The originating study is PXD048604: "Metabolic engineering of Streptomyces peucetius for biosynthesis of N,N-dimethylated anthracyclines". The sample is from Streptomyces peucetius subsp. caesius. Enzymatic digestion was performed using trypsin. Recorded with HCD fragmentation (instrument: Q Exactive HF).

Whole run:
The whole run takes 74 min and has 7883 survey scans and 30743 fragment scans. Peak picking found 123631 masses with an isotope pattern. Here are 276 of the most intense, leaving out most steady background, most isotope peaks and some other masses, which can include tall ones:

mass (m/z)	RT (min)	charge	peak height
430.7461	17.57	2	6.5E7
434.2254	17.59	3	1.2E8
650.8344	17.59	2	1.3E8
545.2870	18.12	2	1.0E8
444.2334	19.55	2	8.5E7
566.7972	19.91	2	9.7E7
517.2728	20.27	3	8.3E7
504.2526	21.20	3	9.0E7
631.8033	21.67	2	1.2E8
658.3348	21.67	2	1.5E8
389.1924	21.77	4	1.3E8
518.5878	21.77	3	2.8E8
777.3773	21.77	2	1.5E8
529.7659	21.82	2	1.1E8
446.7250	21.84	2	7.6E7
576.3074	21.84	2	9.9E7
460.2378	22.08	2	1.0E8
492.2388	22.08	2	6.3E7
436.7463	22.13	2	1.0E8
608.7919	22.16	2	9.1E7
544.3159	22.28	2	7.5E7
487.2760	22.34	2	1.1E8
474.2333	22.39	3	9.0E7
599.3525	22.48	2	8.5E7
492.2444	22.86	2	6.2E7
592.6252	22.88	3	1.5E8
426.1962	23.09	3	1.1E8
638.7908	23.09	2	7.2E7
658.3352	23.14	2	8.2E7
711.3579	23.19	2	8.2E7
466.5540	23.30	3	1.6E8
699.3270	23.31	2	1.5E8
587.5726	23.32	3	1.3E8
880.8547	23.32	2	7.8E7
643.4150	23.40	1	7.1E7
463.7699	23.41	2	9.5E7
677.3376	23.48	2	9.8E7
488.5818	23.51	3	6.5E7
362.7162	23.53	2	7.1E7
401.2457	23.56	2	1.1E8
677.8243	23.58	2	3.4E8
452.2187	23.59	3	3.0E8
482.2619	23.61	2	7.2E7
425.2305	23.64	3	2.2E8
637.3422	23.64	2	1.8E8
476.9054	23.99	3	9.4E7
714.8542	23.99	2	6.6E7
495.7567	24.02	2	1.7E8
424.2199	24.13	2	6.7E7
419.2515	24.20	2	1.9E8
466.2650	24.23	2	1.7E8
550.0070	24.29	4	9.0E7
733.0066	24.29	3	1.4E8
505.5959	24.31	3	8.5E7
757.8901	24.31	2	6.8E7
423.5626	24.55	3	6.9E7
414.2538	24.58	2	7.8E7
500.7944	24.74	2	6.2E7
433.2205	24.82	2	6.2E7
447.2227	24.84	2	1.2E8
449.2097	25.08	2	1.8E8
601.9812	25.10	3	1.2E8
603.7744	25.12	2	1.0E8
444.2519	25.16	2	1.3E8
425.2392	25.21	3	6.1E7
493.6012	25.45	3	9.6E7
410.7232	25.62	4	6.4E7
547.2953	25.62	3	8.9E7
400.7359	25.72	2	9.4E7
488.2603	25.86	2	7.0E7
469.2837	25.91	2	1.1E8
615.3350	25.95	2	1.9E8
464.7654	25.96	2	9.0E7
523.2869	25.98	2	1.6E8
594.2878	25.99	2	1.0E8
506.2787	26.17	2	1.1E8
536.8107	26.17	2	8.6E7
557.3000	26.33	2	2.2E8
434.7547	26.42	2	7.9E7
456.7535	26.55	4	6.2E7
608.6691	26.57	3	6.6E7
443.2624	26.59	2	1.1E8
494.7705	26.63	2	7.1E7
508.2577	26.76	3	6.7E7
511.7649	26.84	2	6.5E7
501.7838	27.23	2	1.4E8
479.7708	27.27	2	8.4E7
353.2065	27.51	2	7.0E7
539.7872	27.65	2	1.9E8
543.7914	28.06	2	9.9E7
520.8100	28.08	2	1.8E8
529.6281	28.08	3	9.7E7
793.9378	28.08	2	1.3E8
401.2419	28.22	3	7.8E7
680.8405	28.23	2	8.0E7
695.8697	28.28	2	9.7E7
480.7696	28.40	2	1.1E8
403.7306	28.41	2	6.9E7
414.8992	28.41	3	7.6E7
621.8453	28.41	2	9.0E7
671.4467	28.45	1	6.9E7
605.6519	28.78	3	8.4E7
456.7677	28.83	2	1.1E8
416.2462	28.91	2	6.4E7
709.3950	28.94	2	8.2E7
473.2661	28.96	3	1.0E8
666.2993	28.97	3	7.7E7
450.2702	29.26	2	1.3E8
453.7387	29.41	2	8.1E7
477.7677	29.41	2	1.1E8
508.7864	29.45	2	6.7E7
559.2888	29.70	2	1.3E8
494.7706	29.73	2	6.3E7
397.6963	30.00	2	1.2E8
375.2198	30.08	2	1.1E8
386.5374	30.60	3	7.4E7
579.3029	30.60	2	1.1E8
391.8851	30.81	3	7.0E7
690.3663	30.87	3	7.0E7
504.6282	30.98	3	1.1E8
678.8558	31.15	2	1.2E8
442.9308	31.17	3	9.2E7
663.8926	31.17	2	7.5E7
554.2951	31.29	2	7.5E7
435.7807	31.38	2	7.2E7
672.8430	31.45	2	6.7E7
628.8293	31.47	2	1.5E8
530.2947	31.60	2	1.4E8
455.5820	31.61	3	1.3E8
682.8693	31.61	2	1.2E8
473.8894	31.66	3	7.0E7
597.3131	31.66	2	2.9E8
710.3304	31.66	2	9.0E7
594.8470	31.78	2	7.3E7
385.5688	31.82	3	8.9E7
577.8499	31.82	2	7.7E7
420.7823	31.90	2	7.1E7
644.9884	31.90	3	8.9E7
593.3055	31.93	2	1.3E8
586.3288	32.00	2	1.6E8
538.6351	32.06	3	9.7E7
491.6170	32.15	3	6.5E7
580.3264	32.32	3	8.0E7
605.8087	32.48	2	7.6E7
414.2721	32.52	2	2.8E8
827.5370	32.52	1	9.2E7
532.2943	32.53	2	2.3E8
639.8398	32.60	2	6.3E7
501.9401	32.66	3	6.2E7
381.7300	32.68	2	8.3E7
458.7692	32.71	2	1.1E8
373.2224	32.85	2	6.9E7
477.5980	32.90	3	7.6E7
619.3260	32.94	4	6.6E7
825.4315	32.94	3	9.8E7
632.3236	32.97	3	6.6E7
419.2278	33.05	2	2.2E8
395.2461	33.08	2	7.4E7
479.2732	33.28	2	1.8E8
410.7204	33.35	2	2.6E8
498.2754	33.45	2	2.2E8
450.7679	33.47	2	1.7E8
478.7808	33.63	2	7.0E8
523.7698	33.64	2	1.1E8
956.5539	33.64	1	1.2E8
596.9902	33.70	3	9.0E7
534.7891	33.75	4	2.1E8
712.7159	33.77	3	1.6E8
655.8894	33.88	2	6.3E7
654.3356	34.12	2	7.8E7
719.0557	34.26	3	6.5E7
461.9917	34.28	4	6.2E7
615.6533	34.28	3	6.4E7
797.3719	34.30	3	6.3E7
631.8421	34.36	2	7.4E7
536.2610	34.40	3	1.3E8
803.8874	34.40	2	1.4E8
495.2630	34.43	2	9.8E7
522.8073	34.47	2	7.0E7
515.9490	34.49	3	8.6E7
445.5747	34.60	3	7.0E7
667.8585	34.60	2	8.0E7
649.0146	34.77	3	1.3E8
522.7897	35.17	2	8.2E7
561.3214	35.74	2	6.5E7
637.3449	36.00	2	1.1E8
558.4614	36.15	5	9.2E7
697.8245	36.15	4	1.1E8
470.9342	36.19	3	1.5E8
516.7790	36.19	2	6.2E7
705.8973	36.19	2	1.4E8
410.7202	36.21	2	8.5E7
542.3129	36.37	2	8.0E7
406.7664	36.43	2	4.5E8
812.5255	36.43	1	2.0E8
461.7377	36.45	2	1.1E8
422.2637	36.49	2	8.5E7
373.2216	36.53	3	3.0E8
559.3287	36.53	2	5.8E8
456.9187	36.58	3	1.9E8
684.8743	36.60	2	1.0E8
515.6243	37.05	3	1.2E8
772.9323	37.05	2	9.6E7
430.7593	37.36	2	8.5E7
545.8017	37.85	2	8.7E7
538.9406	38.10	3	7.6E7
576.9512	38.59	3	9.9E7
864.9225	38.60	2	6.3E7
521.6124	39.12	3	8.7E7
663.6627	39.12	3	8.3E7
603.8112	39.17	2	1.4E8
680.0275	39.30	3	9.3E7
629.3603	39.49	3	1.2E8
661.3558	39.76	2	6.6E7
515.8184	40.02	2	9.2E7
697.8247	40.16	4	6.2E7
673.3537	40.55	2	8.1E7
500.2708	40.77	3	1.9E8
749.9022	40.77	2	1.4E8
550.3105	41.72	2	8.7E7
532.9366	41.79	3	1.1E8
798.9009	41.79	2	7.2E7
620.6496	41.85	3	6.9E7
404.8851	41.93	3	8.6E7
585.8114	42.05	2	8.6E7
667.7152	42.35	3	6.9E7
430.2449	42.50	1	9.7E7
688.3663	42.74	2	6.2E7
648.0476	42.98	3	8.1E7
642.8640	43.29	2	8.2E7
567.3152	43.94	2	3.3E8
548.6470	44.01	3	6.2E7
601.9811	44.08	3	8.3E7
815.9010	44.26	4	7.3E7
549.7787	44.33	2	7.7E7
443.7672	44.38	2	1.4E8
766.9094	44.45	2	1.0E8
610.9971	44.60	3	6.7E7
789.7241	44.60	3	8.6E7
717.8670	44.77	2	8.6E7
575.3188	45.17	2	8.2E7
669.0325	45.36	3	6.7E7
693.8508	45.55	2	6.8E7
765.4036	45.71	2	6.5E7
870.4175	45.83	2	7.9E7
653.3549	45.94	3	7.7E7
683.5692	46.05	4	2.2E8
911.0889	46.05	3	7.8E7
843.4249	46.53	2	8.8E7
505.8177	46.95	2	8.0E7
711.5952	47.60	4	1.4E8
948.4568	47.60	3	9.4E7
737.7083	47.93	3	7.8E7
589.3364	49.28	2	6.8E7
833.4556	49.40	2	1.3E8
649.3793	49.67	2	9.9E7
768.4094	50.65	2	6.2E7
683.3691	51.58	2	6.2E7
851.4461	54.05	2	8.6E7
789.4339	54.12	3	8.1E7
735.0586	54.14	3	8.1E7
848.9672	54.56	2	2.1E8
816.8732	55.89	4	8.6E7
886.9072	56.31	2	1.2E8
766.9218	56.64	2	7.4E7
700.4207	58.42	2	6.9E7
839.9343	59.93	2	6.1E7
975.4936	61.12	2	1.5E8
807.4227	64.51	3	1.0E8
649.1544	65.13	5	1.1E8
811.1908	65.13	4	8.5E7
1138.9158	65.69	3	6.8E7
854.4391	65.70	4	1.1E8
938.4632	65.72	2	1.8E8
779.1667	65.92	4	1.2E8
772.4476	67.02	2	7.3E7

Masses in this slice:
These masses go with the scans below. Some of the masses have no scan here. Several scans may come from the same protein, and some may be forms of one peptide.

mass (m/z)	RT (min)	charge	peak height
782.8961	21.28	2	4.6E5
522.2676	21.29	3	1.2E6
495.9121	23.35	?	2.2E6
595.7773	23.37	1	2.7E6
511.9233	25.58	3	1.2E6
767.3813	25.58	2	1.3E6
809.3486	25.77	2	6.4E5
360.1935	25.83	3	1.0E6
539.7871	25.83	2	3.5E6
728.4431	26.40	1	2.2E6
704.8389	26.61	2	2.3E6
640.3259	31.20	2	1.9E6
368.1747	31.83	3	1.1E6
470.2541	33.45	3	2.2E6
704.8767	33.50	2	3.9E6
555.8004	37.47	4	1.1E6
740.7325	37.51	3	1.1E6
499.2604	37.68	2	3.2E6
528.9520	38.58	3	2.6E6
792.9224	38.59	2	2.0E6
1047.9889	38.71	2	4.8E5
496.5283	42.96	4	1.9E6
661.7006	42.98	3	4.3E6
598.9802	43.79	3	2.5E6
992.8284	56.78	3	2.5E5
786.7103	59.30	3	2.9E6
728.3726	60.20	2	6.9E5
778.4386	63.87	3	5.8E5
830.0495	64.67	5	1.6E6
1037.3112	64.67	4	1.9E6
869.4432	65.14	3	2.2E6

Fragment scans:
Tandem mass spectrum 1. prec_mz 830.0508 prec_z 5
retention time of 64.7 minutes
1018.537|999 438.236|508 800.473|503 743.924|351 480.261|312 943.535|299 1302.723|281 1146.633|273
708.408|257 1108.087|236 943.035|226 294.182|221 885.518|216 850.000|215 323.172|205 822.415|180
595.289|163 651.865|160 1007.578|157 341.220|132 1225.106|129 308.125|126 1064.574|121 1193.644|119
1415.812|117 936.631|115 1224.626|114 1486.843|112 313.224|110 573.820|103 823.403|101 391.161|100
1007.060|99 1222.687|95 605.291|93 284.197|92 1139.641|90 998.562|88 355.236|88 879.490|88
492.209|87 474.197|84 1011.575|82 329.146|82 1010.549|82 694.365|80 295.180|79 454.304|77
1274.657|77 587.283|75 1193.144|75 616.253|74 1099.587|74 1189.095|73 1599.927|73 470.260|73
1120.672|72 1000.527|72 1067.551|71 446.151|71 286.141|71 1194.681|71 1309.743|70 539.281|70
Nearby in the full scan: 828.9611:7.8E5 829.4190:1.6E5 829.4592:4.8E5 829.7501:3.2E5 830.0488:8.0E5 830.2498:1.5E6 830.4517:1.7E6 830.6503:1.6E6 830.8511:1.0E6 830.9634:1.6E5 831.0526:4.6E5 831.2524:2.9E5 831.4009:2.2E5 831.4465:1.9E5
What each peak is:
mz,ion
1018.537,y9
800.473,y15(2+)
743.924,y14(2+)
480.261,y3
943.535,y18(2+) 13C
1302.723,y12
1146.633,y10
708.408,y13(2+)
1108.087,y21(2+)
943.035,y18(2+)
294.182,y2
885.518,y17(2+)
850.000,y16(2+)
822.415,y7
595.289,y4
651.865,y12(2+)
341.220,int ALGV
308.125,b3
1064.574,y20(2+)
1193.644,y23(2+) 13C
1415.812,y13
1486.843,y14
573.820,y10(2+)
391.161,b4-H2O
1007.060,y19(2+)
605.291,b6-H2O
284.197,int LGL
355.236,int AVLA
492.209,b5-H2O
1193.144,y23(2+)
1099.587,y21-NH3(2+)
1189.095,b22(2+)
1599.927,y15
1000.527,y9-H2O
1067.551,b20(2+)
446.151,int SDQD
286.141,int DAV
539.281,int PVGAVD
Sequences that fit:
1) YGSTTIDEEPKKVVTLGLSDQDAVLALGVKPVGAVDWFK: confident, 99%

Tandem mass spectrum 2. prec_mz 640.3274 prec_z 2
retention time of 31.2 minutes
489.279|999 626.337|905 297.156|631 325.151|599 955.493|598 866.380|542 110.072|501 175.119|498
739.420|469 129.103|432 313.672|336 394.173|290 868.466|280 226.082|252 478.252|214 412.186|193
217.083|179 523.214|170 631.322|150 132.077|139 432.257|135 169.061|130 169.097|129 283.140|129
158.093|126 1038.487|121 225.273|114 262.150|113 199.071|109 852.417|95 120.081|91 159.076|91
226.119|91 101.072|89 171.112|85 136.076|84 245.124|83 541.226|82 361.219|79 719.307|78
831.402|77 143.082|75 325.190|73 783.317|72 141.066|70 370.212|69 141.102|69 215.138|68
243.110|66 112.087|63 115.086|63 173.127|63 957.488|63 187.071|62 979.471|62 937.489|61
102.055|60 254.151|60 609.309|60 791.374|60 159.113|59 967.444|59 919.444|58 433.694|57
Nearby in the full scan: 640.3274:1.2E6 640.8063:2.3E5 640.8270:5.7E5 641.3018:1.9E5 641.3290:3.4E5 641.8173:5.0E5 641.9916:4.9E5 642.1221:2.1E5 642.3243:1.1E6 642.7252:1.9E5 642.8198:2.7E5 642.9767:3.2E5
What each peak is:
mz,ion
489.279,y5
626.337,y6
297.156,a4
325.151,b4
955.493,y9
110.072,immonium H
175.119,y1
739.420,y7
313.672,y6(2+)
394.173,b5-H2O
868.466,y8
226.082,b3
478.252,y9(2+)
412.186,b5
217.083,int SE
523.214,b6-H2O
631.322,p-H2O(2+)
432.257,y4
169.061,b2
158.093,y1-NH3
262.150,y2
199.071,int SE-H2O
171.112,int AV
245.124,y2-NH3
541.226,b6
361.219,y3
141.066,a2
370.212,y7(2+)
112.087,immonium R-NH3
937.489,y9-H2O
102.055,immonium E
609.309,y6-NH3
791.374,b8
Sequences that fit:
1) AN(-17.03)GVSELHGAVSR: likely, 70%

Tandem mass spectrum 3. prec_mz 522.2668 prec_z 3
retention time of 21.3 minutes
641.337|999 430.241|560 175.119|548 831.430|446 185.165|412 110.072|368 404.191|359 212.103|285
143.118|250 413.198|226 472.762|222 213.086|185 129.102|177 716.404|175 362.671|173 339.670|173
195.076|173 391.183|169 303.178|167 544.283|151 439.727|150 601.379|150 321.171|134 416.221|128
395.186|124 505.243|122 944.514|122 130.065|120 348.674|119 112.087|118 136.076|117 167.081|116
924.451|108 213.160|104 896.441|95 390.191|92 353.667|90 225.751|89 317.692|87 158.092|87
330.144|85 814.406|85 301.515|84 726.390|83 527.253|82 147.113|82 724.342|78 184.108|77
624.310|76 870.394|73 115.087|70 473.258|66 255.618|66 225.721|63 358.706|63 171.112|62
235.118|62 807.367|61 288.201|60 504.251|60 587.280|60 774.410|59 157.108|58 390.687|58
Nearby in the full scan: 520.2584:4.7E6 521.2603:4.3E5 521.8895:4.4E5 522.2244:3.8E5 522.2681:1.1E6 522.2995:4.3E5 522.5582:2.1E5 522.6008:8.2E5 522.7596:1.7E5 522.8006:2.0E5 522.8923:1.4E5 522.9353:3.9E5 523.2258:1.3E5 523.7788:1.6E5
What each peak is:
mz,ion
641.337,y6
430.241,y4
175.119,y1
110.072,immonium H
404.191,b7-H2O(2+)
212.103,int PN
413.198,b7(2+)
362.671,b6(2+)
544.283,y5
321.171,y6(2+)
112.087,immonium R-NH3
924.451,b8
353.667,b6-H2O(2+)
158.092,y1-NH3
527.253,y5-NH3
724.342,b6
184.108,int PN-CO
624.310,y6-NH3
807.367,b7-H2O
587.280,b5
157.108,y1-H2O
Sequences that fit:
1) EDSRVHTVPNPTGR: confident, 99%

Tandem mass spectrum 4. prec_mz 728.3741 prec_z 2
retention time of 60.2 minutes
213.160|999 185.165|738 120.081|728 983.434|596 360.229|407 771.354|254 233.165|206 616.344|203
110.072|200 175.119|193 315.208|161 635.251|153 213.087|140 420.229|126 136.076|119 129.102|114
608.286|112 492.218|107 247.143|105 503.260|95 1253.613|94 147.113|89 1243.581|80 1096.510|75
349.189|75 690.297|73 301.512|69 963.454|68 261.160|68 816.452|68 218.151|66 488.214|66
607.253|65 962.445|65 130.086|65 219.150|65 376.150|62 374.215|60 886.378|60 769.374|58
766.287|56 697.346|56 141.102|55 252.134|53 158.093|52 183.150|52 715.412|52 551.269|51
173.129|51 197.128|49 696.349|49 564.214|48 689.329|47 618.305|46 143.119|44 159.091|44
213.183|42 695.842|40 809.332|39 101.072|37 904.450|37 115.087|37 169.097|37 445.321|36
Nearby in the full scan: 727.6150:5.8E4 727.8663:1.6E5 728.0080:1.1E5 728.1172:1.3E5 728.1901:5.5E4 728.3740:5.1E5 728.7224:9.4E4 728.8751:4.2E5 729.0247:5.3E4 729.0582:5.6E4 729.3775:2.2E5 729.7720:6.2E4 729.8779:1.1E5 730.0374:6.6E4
What each peak is:
mz,ion
213.160,b2
185.165,a2
120.081,immonium F
983.434,y9
360.229,b3
771.354,y7
233.165,int FL-CO
635.251,int PDYGMA
213.087,int PD
420.229,y4
136.076,immonium Y
129.102,y1-H2O
608.286,y6
492.218,y9(2+)
247.143,int VF
147.113,y1
1243.581,y11
1096.510,y10
349.189,y3
261.160,int FL
218.151,y2
130.086,y1-NH3
219.150,int VF-CO
376.150,int PDY
886.378,y8
551.269,y5
564.214,int PDYGM
Sequences that fit:
1) IVFLPDYGMAMAK: confident, 99%

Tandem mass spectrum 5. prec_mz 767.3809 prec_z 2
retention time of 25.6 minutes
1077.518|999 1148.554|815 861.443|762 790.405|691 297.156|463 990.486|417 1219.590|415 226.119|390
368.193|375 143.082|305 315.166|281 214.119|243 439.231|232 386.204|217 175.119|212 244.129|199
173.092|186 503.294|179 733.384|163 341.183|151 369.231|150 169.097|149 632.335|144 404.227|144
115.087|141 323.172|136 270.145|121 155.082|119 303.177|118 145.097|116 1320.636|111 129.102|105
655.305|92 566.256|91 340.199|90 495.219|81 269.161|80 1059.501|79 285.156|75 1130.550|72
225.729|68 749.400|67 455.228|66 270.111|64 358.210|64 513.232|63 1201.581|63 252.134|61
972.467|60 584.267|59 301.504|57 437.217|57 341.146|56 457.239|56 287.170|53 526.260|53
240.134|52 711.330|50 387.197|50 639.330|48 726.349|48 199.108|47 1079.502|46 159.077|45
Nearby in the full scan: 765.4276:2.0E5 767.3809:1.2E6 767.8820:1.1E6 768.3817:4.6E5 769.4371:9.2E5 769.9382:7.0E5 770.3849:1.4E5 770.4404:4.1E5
What each peak is:
mz,ion
1077.518,y11
1148.554,y12
861.443,y9
790.405,y8
297.156,b4-H2O
990.486,y10
1219.590,y13
226.119,int AAT-H2O
368.193,b5-H2O
143.082,b2
315.166,b4
214.119,b3
439.231,b6-H2O
386.204,b5
175.119,y1
244.129,int AAT
173.092,int AT
503.294,y5
733.384,y7
632.335,y6
404.227,y4
115.087,a2
155.082,int AT-H2O
303.177,y3
145.097,int AT-CO
1320.636,y14
655.305,b8-H2O
1059.501,y11-H2O
358.210,a5
1201.581,y13-H2O
972.467,y10-H2O
457.239,b6
287.170,a4
526.260,b7-H2O
387.197,y4-NH3
726.349,b9-H2O
159.077,int AS
Sequences that fit:
1) AAATAASEAGTEVTGAR: confident, 99%

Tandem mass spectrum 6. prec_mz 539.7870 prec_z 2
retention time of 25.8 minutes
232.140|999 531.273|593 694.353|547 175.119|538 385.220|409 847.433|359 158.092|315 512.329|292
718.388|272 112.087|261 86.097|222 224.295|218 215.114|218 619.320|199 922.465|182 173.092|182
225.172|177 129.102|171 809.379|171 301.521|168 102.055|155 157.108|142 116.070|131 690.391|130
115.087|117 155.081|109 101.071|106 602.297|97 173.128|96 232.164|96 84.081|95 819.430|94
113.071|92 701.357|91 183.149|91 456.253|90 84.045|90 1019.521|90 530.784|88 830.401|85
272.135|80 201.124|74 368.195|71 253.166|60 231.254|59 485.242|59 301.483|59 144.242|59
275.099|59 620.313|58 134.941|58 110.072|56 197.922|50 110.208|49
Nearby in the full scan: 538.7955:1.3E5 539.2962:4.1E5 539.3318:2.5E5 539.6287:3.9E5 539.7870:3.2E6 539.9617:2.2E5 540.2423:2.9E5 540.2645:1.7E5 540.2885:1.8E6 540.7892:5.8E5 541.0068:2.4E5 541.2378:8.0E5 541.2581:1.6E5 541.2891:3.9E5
What each peak is:
mz,ion
232.140,y2
531.273,p-NH3(2+)
694.353,y6
175.119,y1
385.220,b3
847.433,b7
158.092,y1-NH3
718.388,b6
112.087,immonium R-NH3
86.097,immonium L/I
215.114,y2-NH3
619.320,b5
922.465,y8
809.379,y7
102.055,immonium E
157.108,y1-H2O
690.391,a6
602.297,b5-NH3
701.357,b6-NH3
456.253,b4
84.045,immonium E-H2O
530.784,p-H2O(2+)
830.401,b7-NH3
368.195,b3-NH3
253.166,b2-NH3
Sequences that fit:
1) RLDAYVEGR: confident, 99%

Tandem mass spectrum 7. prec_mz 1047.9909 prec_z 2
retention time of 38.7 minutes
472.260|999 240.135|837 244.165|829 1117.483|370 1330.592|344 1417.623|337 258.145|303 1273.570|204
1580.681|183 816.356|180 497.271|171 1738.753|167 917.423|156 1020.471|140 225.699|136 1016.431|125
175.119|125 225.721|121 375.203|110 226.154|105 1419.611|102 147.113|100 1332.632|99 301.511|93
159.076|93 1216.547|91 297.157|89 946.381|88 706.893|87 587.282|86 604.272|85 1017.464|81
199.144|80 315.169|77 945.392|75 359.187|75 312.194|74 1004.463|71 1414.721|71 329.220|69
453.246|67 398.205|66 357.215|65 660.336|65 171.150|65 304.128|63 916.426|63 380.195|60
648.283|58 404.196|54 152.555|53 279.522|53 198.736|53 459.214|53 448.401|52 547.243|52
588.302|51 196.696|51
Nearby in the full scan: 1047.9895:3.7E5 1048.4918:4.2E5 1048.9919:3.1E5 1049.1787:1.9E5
What each peak is:
mz,ion
472.260,y4
240.135,b3-H2O
244.165,y2
1117.483,y10
1330.592,y13
1417.623,y14
258.145,b3
1273.570,y12
1580.681,y15
816.356,y7
497.271,b6-H2O
1738.753,y17
1016.431,y9
375.203,y3
226.154,y2-H2O
147.113,y1
159.076,b2
1216.547,y11
587.282,y5
199.144,int VV
945.392,y8
329.220,a4
357.215,b4
660.336,b7-H2O
171.150,int VV-CO
Sequences that fit:
1) GTVVGTYSGGVTAENDDPMPK: confident, 99%

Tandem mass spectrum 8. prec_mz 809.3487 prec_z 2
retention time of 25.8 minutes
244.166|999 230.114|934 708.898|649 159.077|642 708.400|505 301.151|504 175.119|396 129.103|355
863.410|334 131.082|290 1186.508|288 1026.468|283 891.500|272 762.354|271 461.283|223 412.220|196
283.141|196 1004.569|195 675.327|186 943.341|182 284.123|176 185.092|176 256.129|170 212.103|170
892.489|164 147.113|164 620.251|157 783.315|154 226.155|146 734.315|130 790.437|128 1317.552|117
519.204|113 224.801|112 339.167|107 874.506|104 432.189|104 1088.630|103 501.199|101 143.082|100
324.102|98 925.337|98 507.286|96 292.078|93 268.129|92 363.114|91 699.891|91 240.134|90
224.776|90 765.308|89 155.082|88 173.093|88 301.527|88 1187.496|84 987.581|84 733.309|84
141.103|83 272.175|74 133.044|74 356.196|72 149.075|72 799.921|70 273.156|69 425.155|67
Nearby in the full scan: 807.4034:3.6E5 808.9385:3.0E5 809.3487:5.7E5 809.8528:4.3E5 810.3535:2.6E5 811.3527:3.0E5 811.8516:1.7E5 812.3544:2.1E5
What each peak is:
mz,ion
244.166,y2
230.114,b3
159.077,b2
301.151,b4
129.103,y1-H2O
863.410,y9
131.082,a2
1186.508,y11
1026.468,y10
762.354,y8
283.141,b4-H2O
675.327,y7
212.103,b3-H2O
147.113,y1
226.155,y2-H2O
1317.552,y12
432.189,b5
143.082,int AA
324.102,int C(+57.02)Y
292.078,int MC(+57.02)
363.114,int AMC(+57.02)
133.044,immonium C(cam)
273.156,a4
Sequences that fit:
1) SAAAMC(+57.02)YTSGTTGDPK: confident, 99%

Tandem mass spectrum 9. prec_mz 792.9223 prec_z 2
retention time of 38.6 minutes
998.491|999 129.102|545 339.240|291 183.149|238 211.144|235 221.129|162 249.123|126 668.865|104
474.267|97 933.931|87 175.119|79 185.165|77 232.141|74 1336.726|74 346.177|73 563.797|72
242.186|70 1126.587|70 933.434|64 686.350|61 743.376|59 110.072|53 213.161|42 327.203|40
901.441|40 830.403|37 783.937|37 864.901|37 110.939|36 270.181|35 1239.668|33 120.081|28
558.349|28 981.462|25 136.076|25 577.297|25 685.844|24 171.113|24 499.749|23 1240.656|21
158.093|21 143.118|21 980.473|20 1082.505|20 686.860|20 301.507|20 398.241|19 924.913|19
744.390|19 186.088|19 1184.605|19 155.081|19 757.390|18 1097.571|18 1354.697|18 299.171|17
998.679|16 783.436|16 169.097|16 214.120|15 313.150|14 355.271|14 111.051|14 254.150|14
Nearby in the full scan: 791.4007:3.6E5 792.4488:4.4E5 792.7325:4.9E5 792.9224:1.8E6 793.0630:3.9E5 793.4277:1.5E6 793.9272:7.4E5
What each peak is:
mz,ion
998.491,y10
339.240,int PLK
183.149,int PL-CO
211.144,int PL
221.129,a2
249.123,b2
668.865,y13(2+)
474.267,y4
175.119,y1
232.141,y2
1336.726,y13
346.177,b3
563.797,y11(2+)
242.186,int LK
1126.587,y11
686.350,y6
743.376,y7
901.441,y9
830.403,y8
1239.668,y12
120.081,immonium F
981.462,y10-NH3
499.749,y10(2+)
158.093,y1-NH3
980.473,y10-H2O
155.081,int GP
169.097,int PA
313.150,int PASG
Sequences that fit:
1) TFPLKPASGPDLEGR: confident, 99%

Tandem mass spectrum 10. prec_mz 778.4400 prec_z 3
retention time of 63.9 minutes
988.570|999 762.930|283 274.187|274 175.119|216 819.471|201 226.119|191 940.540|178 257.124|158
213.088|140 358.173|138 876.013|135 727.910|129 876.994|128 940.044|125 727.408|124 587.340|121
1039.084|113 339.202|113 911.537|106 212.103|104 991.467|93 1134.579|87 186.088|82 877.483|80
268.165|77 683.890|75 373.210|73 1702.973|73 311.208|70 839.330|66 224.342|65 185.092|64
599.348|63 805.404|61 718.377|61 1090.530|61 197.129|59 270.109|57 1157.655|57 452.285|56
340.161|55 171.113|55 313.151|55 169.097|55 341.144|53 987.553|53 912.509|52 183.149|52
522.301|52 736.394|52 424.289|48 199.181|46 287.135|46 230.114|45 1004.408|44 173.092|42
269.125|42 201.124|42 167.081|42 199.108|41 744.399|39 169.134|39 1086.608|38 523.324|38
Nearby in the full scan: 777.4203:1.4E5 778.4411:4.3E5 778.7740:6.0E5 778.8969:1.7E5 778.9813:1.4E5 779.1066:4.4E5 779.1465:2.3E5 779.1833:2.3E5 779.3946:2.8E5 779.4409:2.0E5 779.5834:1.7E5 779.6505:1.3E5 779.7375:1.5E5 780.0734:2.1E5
What each peak is:
mz,ion
988.570,y20(2+)
762.930,y15(2+)
274.187,y2
175.119,y1
819.471,y16(2+)
226.119,int PGA
940.540,y19(2+) 13C
257.124,b3
358.173,b4
876.013,y17(2+)
727.910,y14(2+) 13C
940.044,y19(2+)
727.408,y14(2+)
1039.084,y21(2+)
339.202,int PGAL
911.537,y18(2+)
212.103,int QT-H2O
186.088,int GQ
683.890,y13(2+)
599.348,y5
197.129,int PV
452.285,int PGALL
340.161,b4-H2O
171.113,int GL
341.144,b4-NH3
287.135,int GQT
230.114,int QT
269.125,int GQT-H2O
199.108,int TP
169.134,int PV-CO
523.324,int PGALLA
Sequences that fit:
1) AGQTPGALLASGLAAVAERPVEVR: confident, 99%

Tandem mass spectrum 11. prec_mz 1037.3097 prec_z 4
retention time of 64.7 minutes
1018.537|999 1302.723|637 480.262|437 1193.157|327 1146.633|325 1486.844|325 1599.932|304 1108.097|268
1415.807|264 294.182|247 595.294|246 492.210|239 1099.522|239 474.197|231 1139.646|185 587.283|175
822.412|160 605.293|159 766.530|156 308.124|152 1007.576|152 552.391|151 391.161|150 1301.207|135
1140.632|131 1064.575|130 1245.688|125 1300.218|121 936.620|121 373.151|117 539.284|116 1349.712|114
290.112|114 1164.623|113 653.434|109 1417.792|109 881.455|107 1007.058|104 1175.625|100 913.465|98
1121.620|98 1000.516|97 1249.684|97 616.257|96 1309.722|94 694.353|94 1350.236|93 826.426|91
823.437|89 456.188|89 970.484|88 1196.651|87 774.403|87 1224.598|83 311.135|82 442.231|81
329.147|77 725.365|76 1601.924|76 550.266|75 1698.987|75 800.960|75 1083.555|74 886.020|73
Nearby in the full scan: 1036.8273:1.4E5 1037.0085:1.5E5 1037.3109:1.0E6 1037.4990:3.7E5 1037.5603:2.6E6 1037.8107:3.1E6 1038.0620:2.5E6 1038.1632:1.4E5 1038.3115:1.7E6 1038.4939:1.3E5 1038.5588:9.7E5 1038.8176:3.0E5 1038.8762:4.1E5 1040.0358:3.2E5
The same neutral mass as scan 1, in a different charge state and at about the same time. The peaks in common include that scan's y12, y13, y14, y15, y19(2+), y20(2+), y21(2+) and y23(2+).
What each peak is:
mz,ion
1018.537,y9
1302.723,y12
480.262,y3
1193.157,y23(2+)
1146.633,y10
1486.844,y14
1599.932,y15
1108.097,y21(2+)
1415.807,y13
294.182,y2
595.294,y4
492.210,b5-H2O
822.412,y7
605.293,b6-H2O
308.124,b3
552.391,int PKKVV
391.161,b4-H2O
1064.575,y20(2+)
1245.688,y11
1300.218,y25(2+)
539.284,int PVGAVD
290.112,b3-H2O
1164.623,y22(2+)
653.434,int PKKVVT
881.455,b16(2+)
1007.058,y19(2+)
1000.516,y9-H2O
1249.684,y24(2+)
694.353,y5
774.403,b14(2+)
1224.598,b23(2+)
1698.987,y16
Sequences that fit:
1) YGSTTIDEEPKKVVTLGLSDQDAVLALGVKPVGAVDWFK: confident, 99%

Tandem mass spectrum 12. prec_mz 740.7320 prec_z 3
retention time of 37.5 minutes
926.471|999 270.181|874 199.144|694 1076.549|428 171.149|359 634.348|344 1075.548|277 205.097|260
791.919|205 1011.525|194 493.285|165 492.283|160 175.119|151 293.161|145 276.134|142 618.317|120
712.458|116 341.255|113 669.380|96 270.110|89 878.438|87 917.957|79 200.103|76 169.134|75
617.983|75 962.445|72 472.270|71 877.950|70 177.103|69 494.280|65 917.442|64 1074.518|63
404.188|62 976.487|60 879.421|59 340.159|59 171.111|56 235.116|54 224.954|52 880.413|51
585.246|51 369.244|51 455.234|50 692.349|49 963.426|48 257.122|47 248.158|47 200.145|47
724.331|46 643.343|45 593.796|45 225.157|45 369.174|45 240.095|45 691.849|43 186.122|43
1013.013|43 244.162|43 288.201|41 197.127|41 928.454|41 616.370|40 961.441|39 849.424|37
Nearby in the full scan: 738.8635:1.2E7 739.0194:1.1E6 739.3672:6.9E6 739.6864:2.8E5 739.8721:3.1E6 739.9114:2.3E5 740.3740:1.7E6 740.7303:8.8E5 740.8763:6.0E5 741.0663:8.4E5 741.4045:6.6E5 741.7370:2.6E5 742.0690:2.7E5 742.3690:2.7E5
What each peak is:
mz,ion
926.471,y18(2+)
270.181,b3
199.144,b2
171.149,a2
634.348,y12(2+)
791.919,y15(2+)
1011.525,y20(2+)
175.119,y1
270.110,int PGD
917.957,y18-NH3(2+)
169.134,int VP-CO
877.950,y17(2+)
171.111,int VA
369.174,int VPGD
197.127,int VP
Sequences that fit:
1) VVAVPGDVTDAGHRTELVASAR: probable, 90%

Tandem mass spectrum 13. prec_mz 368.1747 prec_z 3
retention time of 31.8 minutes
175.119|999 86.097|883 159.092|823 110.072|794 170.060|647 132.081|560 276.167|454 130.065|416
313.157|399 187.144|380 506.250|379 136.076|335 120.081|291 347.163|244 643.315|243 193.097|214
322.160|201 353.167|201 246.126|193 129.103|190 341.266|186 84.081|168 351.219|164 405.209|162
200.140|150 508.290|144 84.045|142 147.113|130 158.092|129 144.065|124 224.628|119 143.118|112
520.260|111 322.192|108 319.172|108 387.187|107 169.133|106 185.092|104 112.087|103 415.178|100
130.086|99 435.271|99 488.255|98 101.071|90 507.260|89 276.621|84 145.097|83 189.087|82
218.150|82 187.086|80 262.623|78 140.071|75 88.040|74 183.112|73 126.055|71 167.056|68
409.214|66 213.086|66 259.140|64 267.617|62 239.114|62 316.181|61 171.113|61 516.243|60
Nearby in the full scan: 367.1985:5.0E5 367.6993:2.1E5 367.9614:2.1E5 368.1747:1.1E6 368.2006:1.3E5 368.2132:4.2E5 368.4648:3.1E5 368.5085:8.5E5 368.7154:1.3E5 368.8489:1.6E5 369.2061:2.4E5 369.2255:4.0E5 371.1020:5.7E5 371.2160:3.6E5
What each peak is:
mz,ion
175.119,y1
159.092,immonium W
110.072,immonium H
276.167,y2
313.157,y5-H2O(2+)
506.250,y4
643.315,y5
322.160,y5(2+)
246.126,a2
405.209,y3
84.045,immonium E-H2O
158.092,y1-NH3
112.087,immonium R-NH3
259.140,y2-NH3
Sequences that fit:
1) WSWHTETR: confident, 99%

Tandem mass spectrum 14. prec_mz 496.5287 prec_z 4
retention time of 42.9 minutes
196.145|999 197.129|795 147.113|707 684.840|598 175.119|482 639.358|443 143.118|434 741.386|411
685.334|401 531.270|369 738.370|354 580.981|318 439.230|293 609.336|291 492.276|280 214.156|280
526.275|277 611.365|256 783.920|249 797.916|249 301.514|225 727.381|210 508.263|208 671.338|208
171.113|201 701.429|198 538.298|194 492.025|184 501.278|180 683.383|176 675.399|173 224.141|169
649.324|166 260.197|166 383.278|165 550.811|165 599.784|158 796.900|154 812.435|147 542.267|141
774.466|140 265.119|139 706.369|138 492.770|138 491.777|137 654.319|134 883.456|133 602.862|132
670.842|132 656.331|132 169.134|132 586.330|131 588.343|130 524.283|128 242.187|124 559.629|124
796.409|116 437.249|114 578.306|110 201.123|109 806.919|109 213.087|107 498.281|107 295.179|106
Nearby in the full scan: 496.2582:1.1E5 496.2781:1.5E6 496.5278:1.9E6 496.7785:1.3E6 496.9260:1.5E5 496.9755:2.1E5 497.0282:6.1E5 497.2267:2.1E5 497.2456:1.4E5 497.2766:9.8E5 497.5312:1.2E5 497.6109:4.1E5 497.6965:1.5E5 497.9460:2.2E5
What each peak is:
mz,ion
175.119,y1
492.276,p-H2O(4+) 13C
492.025,p-H2O(4+)
501.278,y9(2+)
683.383,b6
383.278,b3
550.811,y10(2+)
812.435,b7
492.770,y9-NH3(2+)
883.456,b8
586.330,y11(2+)
437.249,y8(2+)
Sequences that fit:
1) RLIGQDEAVQAVSDAVRR: probable, 90%

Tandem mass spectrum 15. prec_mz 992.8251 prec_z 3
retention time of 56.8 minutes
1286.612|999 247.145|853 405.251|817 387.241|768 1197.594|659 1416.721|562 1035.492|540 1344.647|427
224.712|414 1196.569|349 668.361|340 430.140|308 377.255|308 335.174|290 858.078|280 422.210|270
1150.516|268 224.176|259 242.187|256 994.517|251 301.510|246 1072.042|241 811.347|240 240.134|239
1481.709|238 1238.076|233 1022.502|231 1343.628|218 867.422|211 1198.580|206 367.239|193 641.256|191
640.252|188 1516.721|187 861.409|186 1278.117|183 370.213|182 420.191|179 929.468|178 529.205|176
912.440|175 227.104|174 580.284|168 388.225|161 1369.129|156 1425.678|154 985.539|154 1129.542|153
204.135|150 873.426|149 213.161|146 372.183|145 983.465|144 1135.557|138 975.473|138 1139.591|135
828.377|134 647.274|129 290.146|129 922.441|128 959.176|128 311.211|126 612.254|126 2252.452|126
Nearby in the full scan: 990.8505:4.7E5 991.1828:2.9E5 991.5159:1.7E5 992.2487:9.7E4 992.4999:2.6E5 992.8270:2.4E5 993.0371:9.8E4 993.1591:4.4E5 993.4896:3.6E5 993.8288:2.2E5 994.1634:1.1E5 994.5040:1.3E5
What each peak is:
mz,ion
1286.612,y23(2+)
405.251,b3
387.241,b3-H2O
430.140,int PGC(+57.02)D
377.255,a3
335.174,y3
858.078,y23(3+)
422.210,y4
1150.516,y11
224.176,b2-H2O
242.187,b2
1072.042,y19(2+)
811.347,y8
1238.076,y22(2+)
1022.502,y18(2+)
1278.117,b22(2+)
929.468,y17(2+)
529.205,int PGC(+57.02)DV
580.284,y6
388.225,b3-NH3
1129.542,y20(2+)
Sequences that fit:
1) KLYPGC(+57.02)DVWLNNPLRPLEAC(+57.02)GTSGMK: probable, 90%

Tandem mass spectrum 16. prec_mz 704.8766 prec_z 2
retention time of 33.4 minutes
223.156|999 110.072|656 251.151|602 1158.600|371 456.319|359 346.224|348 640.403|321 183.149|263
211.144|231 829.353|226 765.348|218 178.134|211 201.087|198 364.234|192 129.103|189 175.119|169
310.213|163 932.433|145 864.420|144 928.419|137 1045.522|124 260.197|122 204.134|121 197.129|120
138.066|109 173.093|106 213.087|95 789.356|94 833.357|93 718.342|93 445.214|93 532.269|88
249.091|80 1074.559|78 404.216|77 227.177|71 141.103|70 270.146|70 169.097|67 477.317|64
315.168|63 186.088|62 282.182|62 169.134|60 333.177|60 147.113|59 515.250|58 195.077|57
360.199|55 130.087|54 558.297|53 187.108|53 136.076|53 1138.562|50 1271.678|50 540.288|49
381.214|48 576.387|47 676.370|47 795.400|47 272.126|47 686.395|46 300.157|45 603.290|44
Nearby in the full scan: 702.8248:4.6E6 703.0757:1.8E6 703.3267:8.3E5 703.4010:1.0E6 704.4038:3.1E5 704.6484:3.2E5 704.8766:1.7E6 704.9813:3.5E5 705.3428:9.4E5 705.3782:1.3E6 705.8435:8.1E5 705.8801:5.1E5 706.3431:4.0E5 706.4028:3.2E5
What each peak is:
mz,ion
223.156,a2
110.072,immonium H
251.151,b2
1158.600,y11
346.224,b3-H2O
364.234,b3
129.103,y1-H2O
932.433,y9
1045.522,y10
204.134,y2
833.357,y8
718.342,y7
532.269,y5
404.216,y4
227.177,int IL
477.317,b4
315.168,y3-H2O
333.177,y3
147.113,y1
515.250,y5-NH3
130.087,y1-NH3
187.108,y2-NH3
1271.678,y12
576.387,b5
Sequences that fit:
1) HILIVDADQAEGK: confident, 99%
Likely interfering peptide: AEAPLVGTGM(+15.99)EYR [z=2] - y1 175.119, b2 201.087, b3 272.126, y7 829.353, y8 928.419, y10 1138.562

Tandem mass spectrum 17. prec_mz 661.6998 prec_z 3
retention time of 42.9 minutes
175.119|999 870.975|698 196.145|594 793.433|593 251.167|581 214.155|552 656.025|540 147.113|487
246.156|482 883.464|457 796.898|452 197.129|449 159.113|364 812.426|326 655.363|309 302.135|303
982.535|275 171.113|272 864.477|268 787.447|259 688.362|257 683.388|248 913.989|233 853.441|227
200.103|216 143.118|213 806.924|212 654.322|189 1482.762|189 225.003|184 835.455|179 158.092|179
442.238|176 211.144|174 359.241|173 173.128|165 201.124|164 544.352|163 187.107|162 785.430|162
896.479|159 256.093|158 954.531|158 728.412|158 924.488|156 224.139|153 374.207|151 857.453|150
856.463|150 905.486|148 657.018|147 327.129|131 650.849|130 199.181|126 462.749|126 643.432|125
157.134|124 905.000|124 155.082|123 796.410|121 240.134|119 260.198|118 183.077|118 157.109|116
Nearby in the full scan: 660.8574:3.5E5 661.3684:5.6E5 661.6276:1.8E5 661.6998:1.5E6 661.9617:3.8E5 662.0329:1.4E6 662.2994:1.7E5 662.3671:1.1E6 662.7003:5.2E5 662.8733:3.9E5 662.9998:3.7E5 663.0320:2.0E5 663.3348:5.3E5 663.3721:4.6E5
Same neutral mass as scan 14, at another charge and at about the same time. Shared peaks include that scan's b6, b7, b8 and y1.
What each peak is:
mz,ion
175.119,y1
251.167,y4(2+)
656.025,p-NH3(3+)
883.464,b8
812.426,b7
302.135,int VSD
982.535,b9
683.388,b6
913.989,y17(2+)
1482.762,b14
158.092,y1-NH3
442.238,b8(2+)
785.430,y7-NH3
896.479,b17-NH3(2+)
857.453,y16(2+)
856.463,y8-NH3
905.486,y17-NH3(2+)
650.849,y12(2+)
905.000,b17(2+)
157.109,y1-H2O
Sequences that fit:
1) RLIGQDEAVQAVSDAVRR: probable, 90%

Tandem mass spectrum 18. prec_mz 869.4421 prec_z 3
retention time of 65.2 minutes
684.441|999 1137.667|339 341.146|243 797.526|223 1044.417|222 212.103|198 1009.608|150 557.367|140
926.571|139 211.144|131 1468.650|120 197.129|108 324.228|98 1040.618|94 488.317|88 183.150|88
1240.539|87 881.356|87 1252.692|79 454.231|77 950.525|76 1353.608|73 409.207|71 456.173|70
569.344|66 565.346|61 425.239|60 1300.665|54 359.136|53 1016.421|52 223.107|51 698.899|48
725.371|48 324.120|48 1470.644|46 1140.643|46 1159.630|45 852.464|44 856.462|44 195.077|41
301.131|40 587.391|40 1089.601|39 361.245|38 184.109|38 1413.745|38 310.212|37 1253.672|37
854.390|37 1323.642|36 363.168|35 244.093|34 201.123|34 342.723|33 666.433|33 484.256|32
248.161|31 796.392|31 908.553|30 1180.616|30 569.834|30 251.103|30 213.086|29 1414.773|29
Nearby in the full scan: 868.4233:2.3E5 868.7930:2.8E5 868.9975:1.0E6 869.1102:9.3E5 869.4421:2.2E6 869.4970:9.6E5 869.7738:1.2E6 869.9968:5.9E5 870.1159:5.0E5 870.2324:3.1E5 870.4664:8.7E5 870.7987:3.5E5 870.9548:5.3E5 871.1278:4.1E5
What each peak is:
mz,ion
684.441,y6
1137.667,y10
341.146,int PNE
797.526,y7
1044.417,b8
212.103,int PN
926.571,y8
211.144,int LP
1468.650,b12
197.129,int PV
1040.618,y9
488.317,y4
183.150,int LP-CO
1240.539,b10
881.356,b7
1252.692,y11
454.231,int PNEL
456.173,int DPNE
425.239,int PVLD
359.136,b3
1016.421,a8
301.131,int HY
587.391,y5
184.109,int PN-CO
310.212,int PVL
244.093,int NE
201.123,int SL
342.723,y6(2+)
666.433,y6-H2O
908.553,y8-H2O
213.086,int DP
Sequences that fit:
1) DGWQQEHYPVLDPNELPVSLLR picked at isotope +1: confident, 99%

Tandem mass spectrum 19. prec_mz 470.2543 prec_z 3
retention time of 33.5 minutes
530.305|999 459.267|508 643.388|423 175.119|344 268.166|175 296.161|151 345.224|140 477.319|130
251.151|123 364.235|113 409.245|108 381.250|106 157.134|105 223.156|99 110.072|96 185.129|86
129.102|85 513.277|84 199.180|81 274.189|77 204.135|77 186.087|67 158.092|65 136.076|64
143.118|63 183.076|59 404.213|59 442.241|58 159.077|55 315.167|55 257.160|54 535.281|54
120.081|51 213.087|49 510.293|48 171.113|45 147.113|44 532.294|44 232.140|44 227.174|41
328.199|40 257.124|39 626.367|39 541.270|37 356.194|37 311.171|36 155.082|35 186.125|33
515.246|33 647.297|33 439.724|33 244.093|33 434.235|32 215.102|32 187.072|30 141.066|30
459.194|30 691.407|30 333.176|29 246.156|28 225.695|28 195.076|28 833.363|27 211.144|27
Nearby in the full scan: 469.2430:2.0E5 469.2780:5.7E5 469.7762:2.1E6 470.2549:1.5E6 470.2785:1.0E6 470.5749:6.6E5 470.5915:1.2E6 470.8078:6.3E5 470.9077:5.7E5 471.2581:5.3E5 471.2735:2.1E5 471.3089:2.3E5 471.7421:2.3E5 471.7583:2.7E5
Same neutral mass as scan 16, at another charge and at about the same time. The peaks in common include that scan's b2, b3, b4, y1, y2, y3, y4 and y8.
What each peak is:
mz,ion
477.319,b4
251.151,b2
364.235,b3
223.156,a2
110.072,immonium H
129.102,y1-H2O
204.135,y2
404.213,y4
315.167,y3-H2O
147.113,y1
186.125,y2-H2O
515.246,y5-NH3
647.297,y6
691.407,b6
333.176,y3
833.363,y8
Sequences that fit:
1) HILIVDADQAEGK: confident, 99%

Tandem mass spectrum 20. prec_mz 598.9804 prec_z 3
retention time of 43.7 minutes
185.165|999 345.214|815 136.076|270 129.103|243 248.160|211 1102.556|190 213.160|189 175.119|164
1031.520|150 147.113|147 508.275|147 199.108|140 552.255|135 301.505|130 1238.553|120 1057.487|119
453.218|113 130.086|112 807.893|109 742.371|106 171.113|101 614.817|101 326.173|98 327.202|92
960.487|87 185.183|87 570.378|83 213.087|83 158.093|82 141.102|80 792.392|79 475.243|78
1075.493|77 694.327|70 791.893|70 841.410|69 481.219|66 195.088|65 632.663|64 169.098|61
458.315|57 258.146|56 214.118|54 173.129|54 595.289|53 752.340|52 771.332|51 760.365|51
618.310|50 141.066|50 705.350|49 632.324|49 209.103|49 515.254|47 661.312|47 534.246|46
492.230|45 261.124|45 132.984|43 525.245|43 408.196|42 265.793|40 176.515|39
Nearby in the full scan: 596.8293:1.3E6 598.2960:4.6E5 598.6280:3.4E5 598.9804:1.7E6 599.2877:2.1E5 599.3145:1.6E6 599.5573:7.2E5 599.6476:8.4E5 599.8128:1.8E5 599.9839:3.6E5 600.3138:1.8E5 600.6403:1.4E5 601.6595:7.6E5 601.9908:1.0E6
What each peak is:
mz,ion
185.165,a2
345.214,y3
136.076,immonium Y
129.103,y1-H2O
248.160,y2
1102.556,y10
213.160,b2
1031.520,y9
147.113,y1
508.275,y4
199.108,int PT
130.086,y1-NH3
742.371,y6
171.113,int PT-CO
327.202,y3-H2O
960.487,y8
792.392,y15(2+) 13C
791.893,y15(2+)
841.410,y16(2+)
195.088,int GH
258.146,int VGT
214.118,int AAA
209.103,int HA
261.124,int YP
Sequences that fit:
1) LVGTQGHAAAFSFYPTK: confident, 99%

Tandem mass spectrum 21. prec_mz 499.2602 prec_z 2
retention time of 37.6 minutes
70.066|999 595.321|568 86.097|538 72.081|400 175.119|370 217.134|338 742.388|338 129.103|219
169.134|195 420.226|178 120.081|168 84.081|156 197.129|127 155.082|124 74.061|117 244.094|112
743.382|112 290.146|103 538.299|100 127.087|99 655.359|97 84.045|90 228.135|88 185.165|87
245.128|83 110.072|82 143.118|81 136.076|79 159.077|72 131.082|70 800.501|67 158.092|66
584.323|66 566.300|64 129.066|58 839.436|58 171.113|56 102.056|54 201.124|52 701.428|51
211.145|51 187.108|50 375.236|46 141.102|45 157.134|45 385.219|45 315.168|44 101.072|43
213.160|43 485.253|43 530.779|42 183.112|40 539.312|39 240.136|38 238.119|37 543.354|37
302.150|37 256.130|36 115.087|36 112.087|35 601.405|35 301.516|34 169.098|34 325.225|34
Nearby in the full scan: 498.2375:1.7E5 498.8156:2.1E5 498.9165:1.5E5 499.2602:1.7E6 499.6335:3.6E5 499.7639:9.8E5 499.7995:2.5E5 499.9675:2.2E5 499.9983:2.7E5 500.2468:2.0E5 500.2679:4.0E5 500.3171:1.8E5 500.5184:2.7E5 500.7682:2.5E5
What each peak is:
mz,ion
70.066,immonium P
595.321,y5
72.081,immonium V
175.119,y1
217.134,int PF-CO
742.388,y6
420.226,y7(2+)
120.081,immonium F
155.082,int GP
74.061,a1
538.299,y4
127.087,int GP-CO
228.135,a3
245.128,int PF
136.076,immonium Y
159.077,b2
131.082,a2
158.092,y1-NH3
839.436,y7
201.124,int TV
375.236,y3
183.112,int TV-H2O
238.119,b3-H2O
302.150,int GPF
256.130,b3
112.087,immonium R-NH3
Sequences that fit:
1) TGPFGYTVR: confident, 99%

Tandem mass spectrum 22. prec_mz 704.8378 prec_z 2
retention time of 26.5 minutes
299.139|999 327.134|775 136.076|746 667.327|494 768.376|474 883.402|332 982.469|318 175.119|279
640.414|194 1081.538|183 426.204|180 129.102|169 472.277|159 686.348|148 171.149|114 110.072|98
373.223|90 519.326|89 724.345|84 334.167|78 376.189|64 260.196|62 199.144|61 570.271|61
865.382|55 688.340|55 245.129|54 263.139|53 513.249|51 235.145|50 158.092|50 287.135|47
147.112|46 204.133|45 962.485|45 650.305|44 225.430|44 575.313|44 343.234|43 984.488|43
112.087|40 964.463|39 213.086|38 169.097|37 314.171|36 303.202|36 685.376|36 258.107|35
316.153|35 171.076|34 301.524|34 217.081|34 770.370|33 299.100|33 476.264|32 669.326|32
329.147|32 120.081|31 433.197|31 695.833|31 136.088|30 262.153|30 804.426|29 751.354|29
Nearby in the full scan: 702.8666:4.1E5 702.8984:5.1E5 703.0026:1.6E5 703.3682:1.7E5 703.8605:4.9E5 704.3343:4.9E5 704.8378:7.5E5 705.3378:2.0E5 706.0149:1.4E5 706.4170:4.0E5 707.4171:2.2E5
What each peak is:
mz,ion
299.139,a2
327.134,b2
136.076,immonium Y
667.327,y6
768.376,y7
883.402,y8
982.469,y9
175.119,y1
1081.538,y10
426.204,b3
171.149,int VV-CO
110.072,immonium H
334.167,y6(2+)
199.144,int VV
570.271,y5
263.139,int YV
513.249,y4
235.145,int YV-CO
158.092,y1-NH3
650.305,y6-NH3
112.087,immonium R-NH3
964.463,y9-H2O
314.171,int VVD
316.153,int VDT
217.081,int DT
433.197,y8-H2O(2+)
262.153,y2
751.354,y7-NH3
Sequences that fit:
1) YYVVDTPGHNSR picked at isotope +1: confident, 99%

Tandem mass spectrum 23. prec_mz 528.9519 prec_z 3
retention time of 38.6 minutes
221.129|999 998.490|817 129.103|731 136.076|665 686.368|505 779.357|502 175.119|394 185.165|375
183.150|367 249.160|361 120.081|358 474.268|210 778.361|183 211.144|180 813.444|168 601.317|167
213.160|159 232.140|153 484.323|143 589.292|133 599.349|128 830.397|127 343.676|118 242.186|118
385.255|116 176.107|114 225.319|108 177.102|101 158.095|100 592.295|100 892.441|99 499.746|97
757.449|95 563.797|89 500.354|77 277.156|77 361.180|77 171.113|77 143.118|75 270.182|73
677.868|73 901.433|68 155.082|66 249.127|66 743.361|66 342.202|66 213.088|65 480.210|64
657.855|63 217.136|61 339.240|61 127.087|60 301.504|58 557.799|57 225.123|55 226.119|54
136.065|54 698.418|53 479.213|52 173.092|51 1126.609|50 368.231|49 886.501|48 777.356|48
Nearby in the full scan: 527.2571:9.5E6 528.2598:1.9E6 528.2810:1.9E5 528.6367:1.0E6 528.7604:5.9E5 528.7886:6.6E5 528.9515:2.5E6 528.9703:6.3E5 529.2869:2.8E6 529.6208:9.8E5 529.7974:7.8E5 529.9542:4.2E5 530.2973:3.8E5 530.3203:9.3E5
Same neutral mass as scan 9, in a different charge state and at about the same time. Shared peaks include scan 9's y2, y4, y7, y8, y9, y10, y10(2+) and y11(2+).
What each peak is:
mz,ion
221.129,a2
998.490,y10
175.119,y1
120.081,immonium F
474.268,y4
232.140,y2
589.292,y5
830.397,y8
343.676,y6(2+)
158.095,y1-NH3
499.746,y10(2+)
563.797,y11(2+)
361.180,y3
901.433,y9
249.127,b2
743.361,y7
339.240,int PLK
Sequences that fit:
1) TFPLKPASGPDLEGR: confident, 99%

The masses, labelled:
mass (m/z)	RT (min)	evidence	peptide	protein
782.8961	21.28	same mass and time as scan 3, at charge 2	EDSRVHTVPNPTGR	-
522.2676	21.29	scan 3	EDSRVHTVPNPTGR	-
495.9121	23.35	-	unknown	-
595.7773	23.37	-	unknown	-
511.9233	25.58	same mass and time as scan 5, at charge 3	AAATAASEAGTEVTGAR	SGNH/GDSL hydrolase family protein (A0ABY6IHM2)
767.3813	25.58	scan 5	AAATAASEAGTEVTGAR	SGNH/GDSL hydrolase family protein (A0ABY6IHM2)
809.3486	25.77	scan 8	SAAAMC(+57.02)YTSGTTGDPK	-
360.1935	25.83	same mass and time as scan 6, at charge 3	RLDAYVEGR	dnrJ
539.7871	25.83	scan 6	RLDAYVEGR	dnrJ
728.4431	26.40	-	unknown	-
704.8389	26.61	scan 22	YYVVDTPGHNSR picked at isotope +1	dnrJ
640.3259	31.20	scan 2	AN(-17.03)GVSELHGAVSR (uncertain)	glgP, if the peptide is right
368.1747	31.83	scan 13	WSWHTETR	glgP
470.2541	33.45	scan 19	HILIVDADQAEGK	DsbA family protein (A0ABY6I556)
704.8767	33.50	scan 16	HILIVDADQAEGK	DsbA family protein (A0ABY6I556)
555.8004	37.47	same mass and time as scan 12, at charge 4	VVAVPGDVTDAGHRTELVASAR	-
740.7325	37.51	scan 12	VVAVPGDVTDAGHRTELVASAR	-
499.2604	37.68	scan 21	TGPFGYTVR	glgP
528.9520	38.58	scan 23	TFPLKPASGPDLEGR	glgP
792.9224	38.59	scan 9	TFPLKPASGPDLEGR	glgP
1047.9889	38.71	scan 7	GTVVGTYSGGVTAENDDPMPK	-
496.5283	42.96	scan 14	RLIGQDEAVQAVSDAVRR	-
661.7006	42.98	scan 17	RLIGQDEAVQAVSDAVRR	-
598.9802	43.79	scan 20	LVGTQGHAAAFSFYPTK	dnrJ
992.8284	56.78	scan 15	KLYPGC(+57.02)DVWLNNPLRPLEAC(+57.02)GTSGMK	glgP
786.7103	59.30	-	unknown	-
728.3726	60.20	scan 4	IVFLPDYGMAMAK	glgP
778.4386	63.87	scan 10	AGQTPGALLASGLAAVAERPVEVR	SGNH/GDSL hydrolase family protein (A0ABY6IHM2)
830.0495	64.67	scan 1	YGSTTIDEEPKKVVTLGLSDQDAVLALGVKPVGAVDWFK	-
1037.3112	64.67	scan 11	YGSTTIDEEPKKVVTLGLSDQDAVLALGVKPVGAVDWFK	-
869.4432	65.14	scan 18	DGWQQEHYPVLDPNELPVSLLR picked at isotope +1	glgP

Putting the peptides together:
- Scans 4, 9, 13, 15, 18, 21 and 23: 6 peptides of glycogen phosphorylase (glgP, A0ABY6IBX1). These scans cover residues 29-36, 171-192, 590-628, 824-838 and 850-858 of its 892 residues. Scan 2 may belong here too.
- Scans 5 and 10: 2 peptides of SGNH/GDSL hydrolase family protein (OGH68_14160, A0ABY6IHM2). These scans cover residues 81-104 and 283-299 of its 337 residues.
- Scans 6, 20 and 22: 3 peptides of Daunorubicin biosynthesis sensory transduction protein DnrJ (dnrJ, P25048). These scans cover residues 170-186, 220-231 and 246-254 of its 370 residues.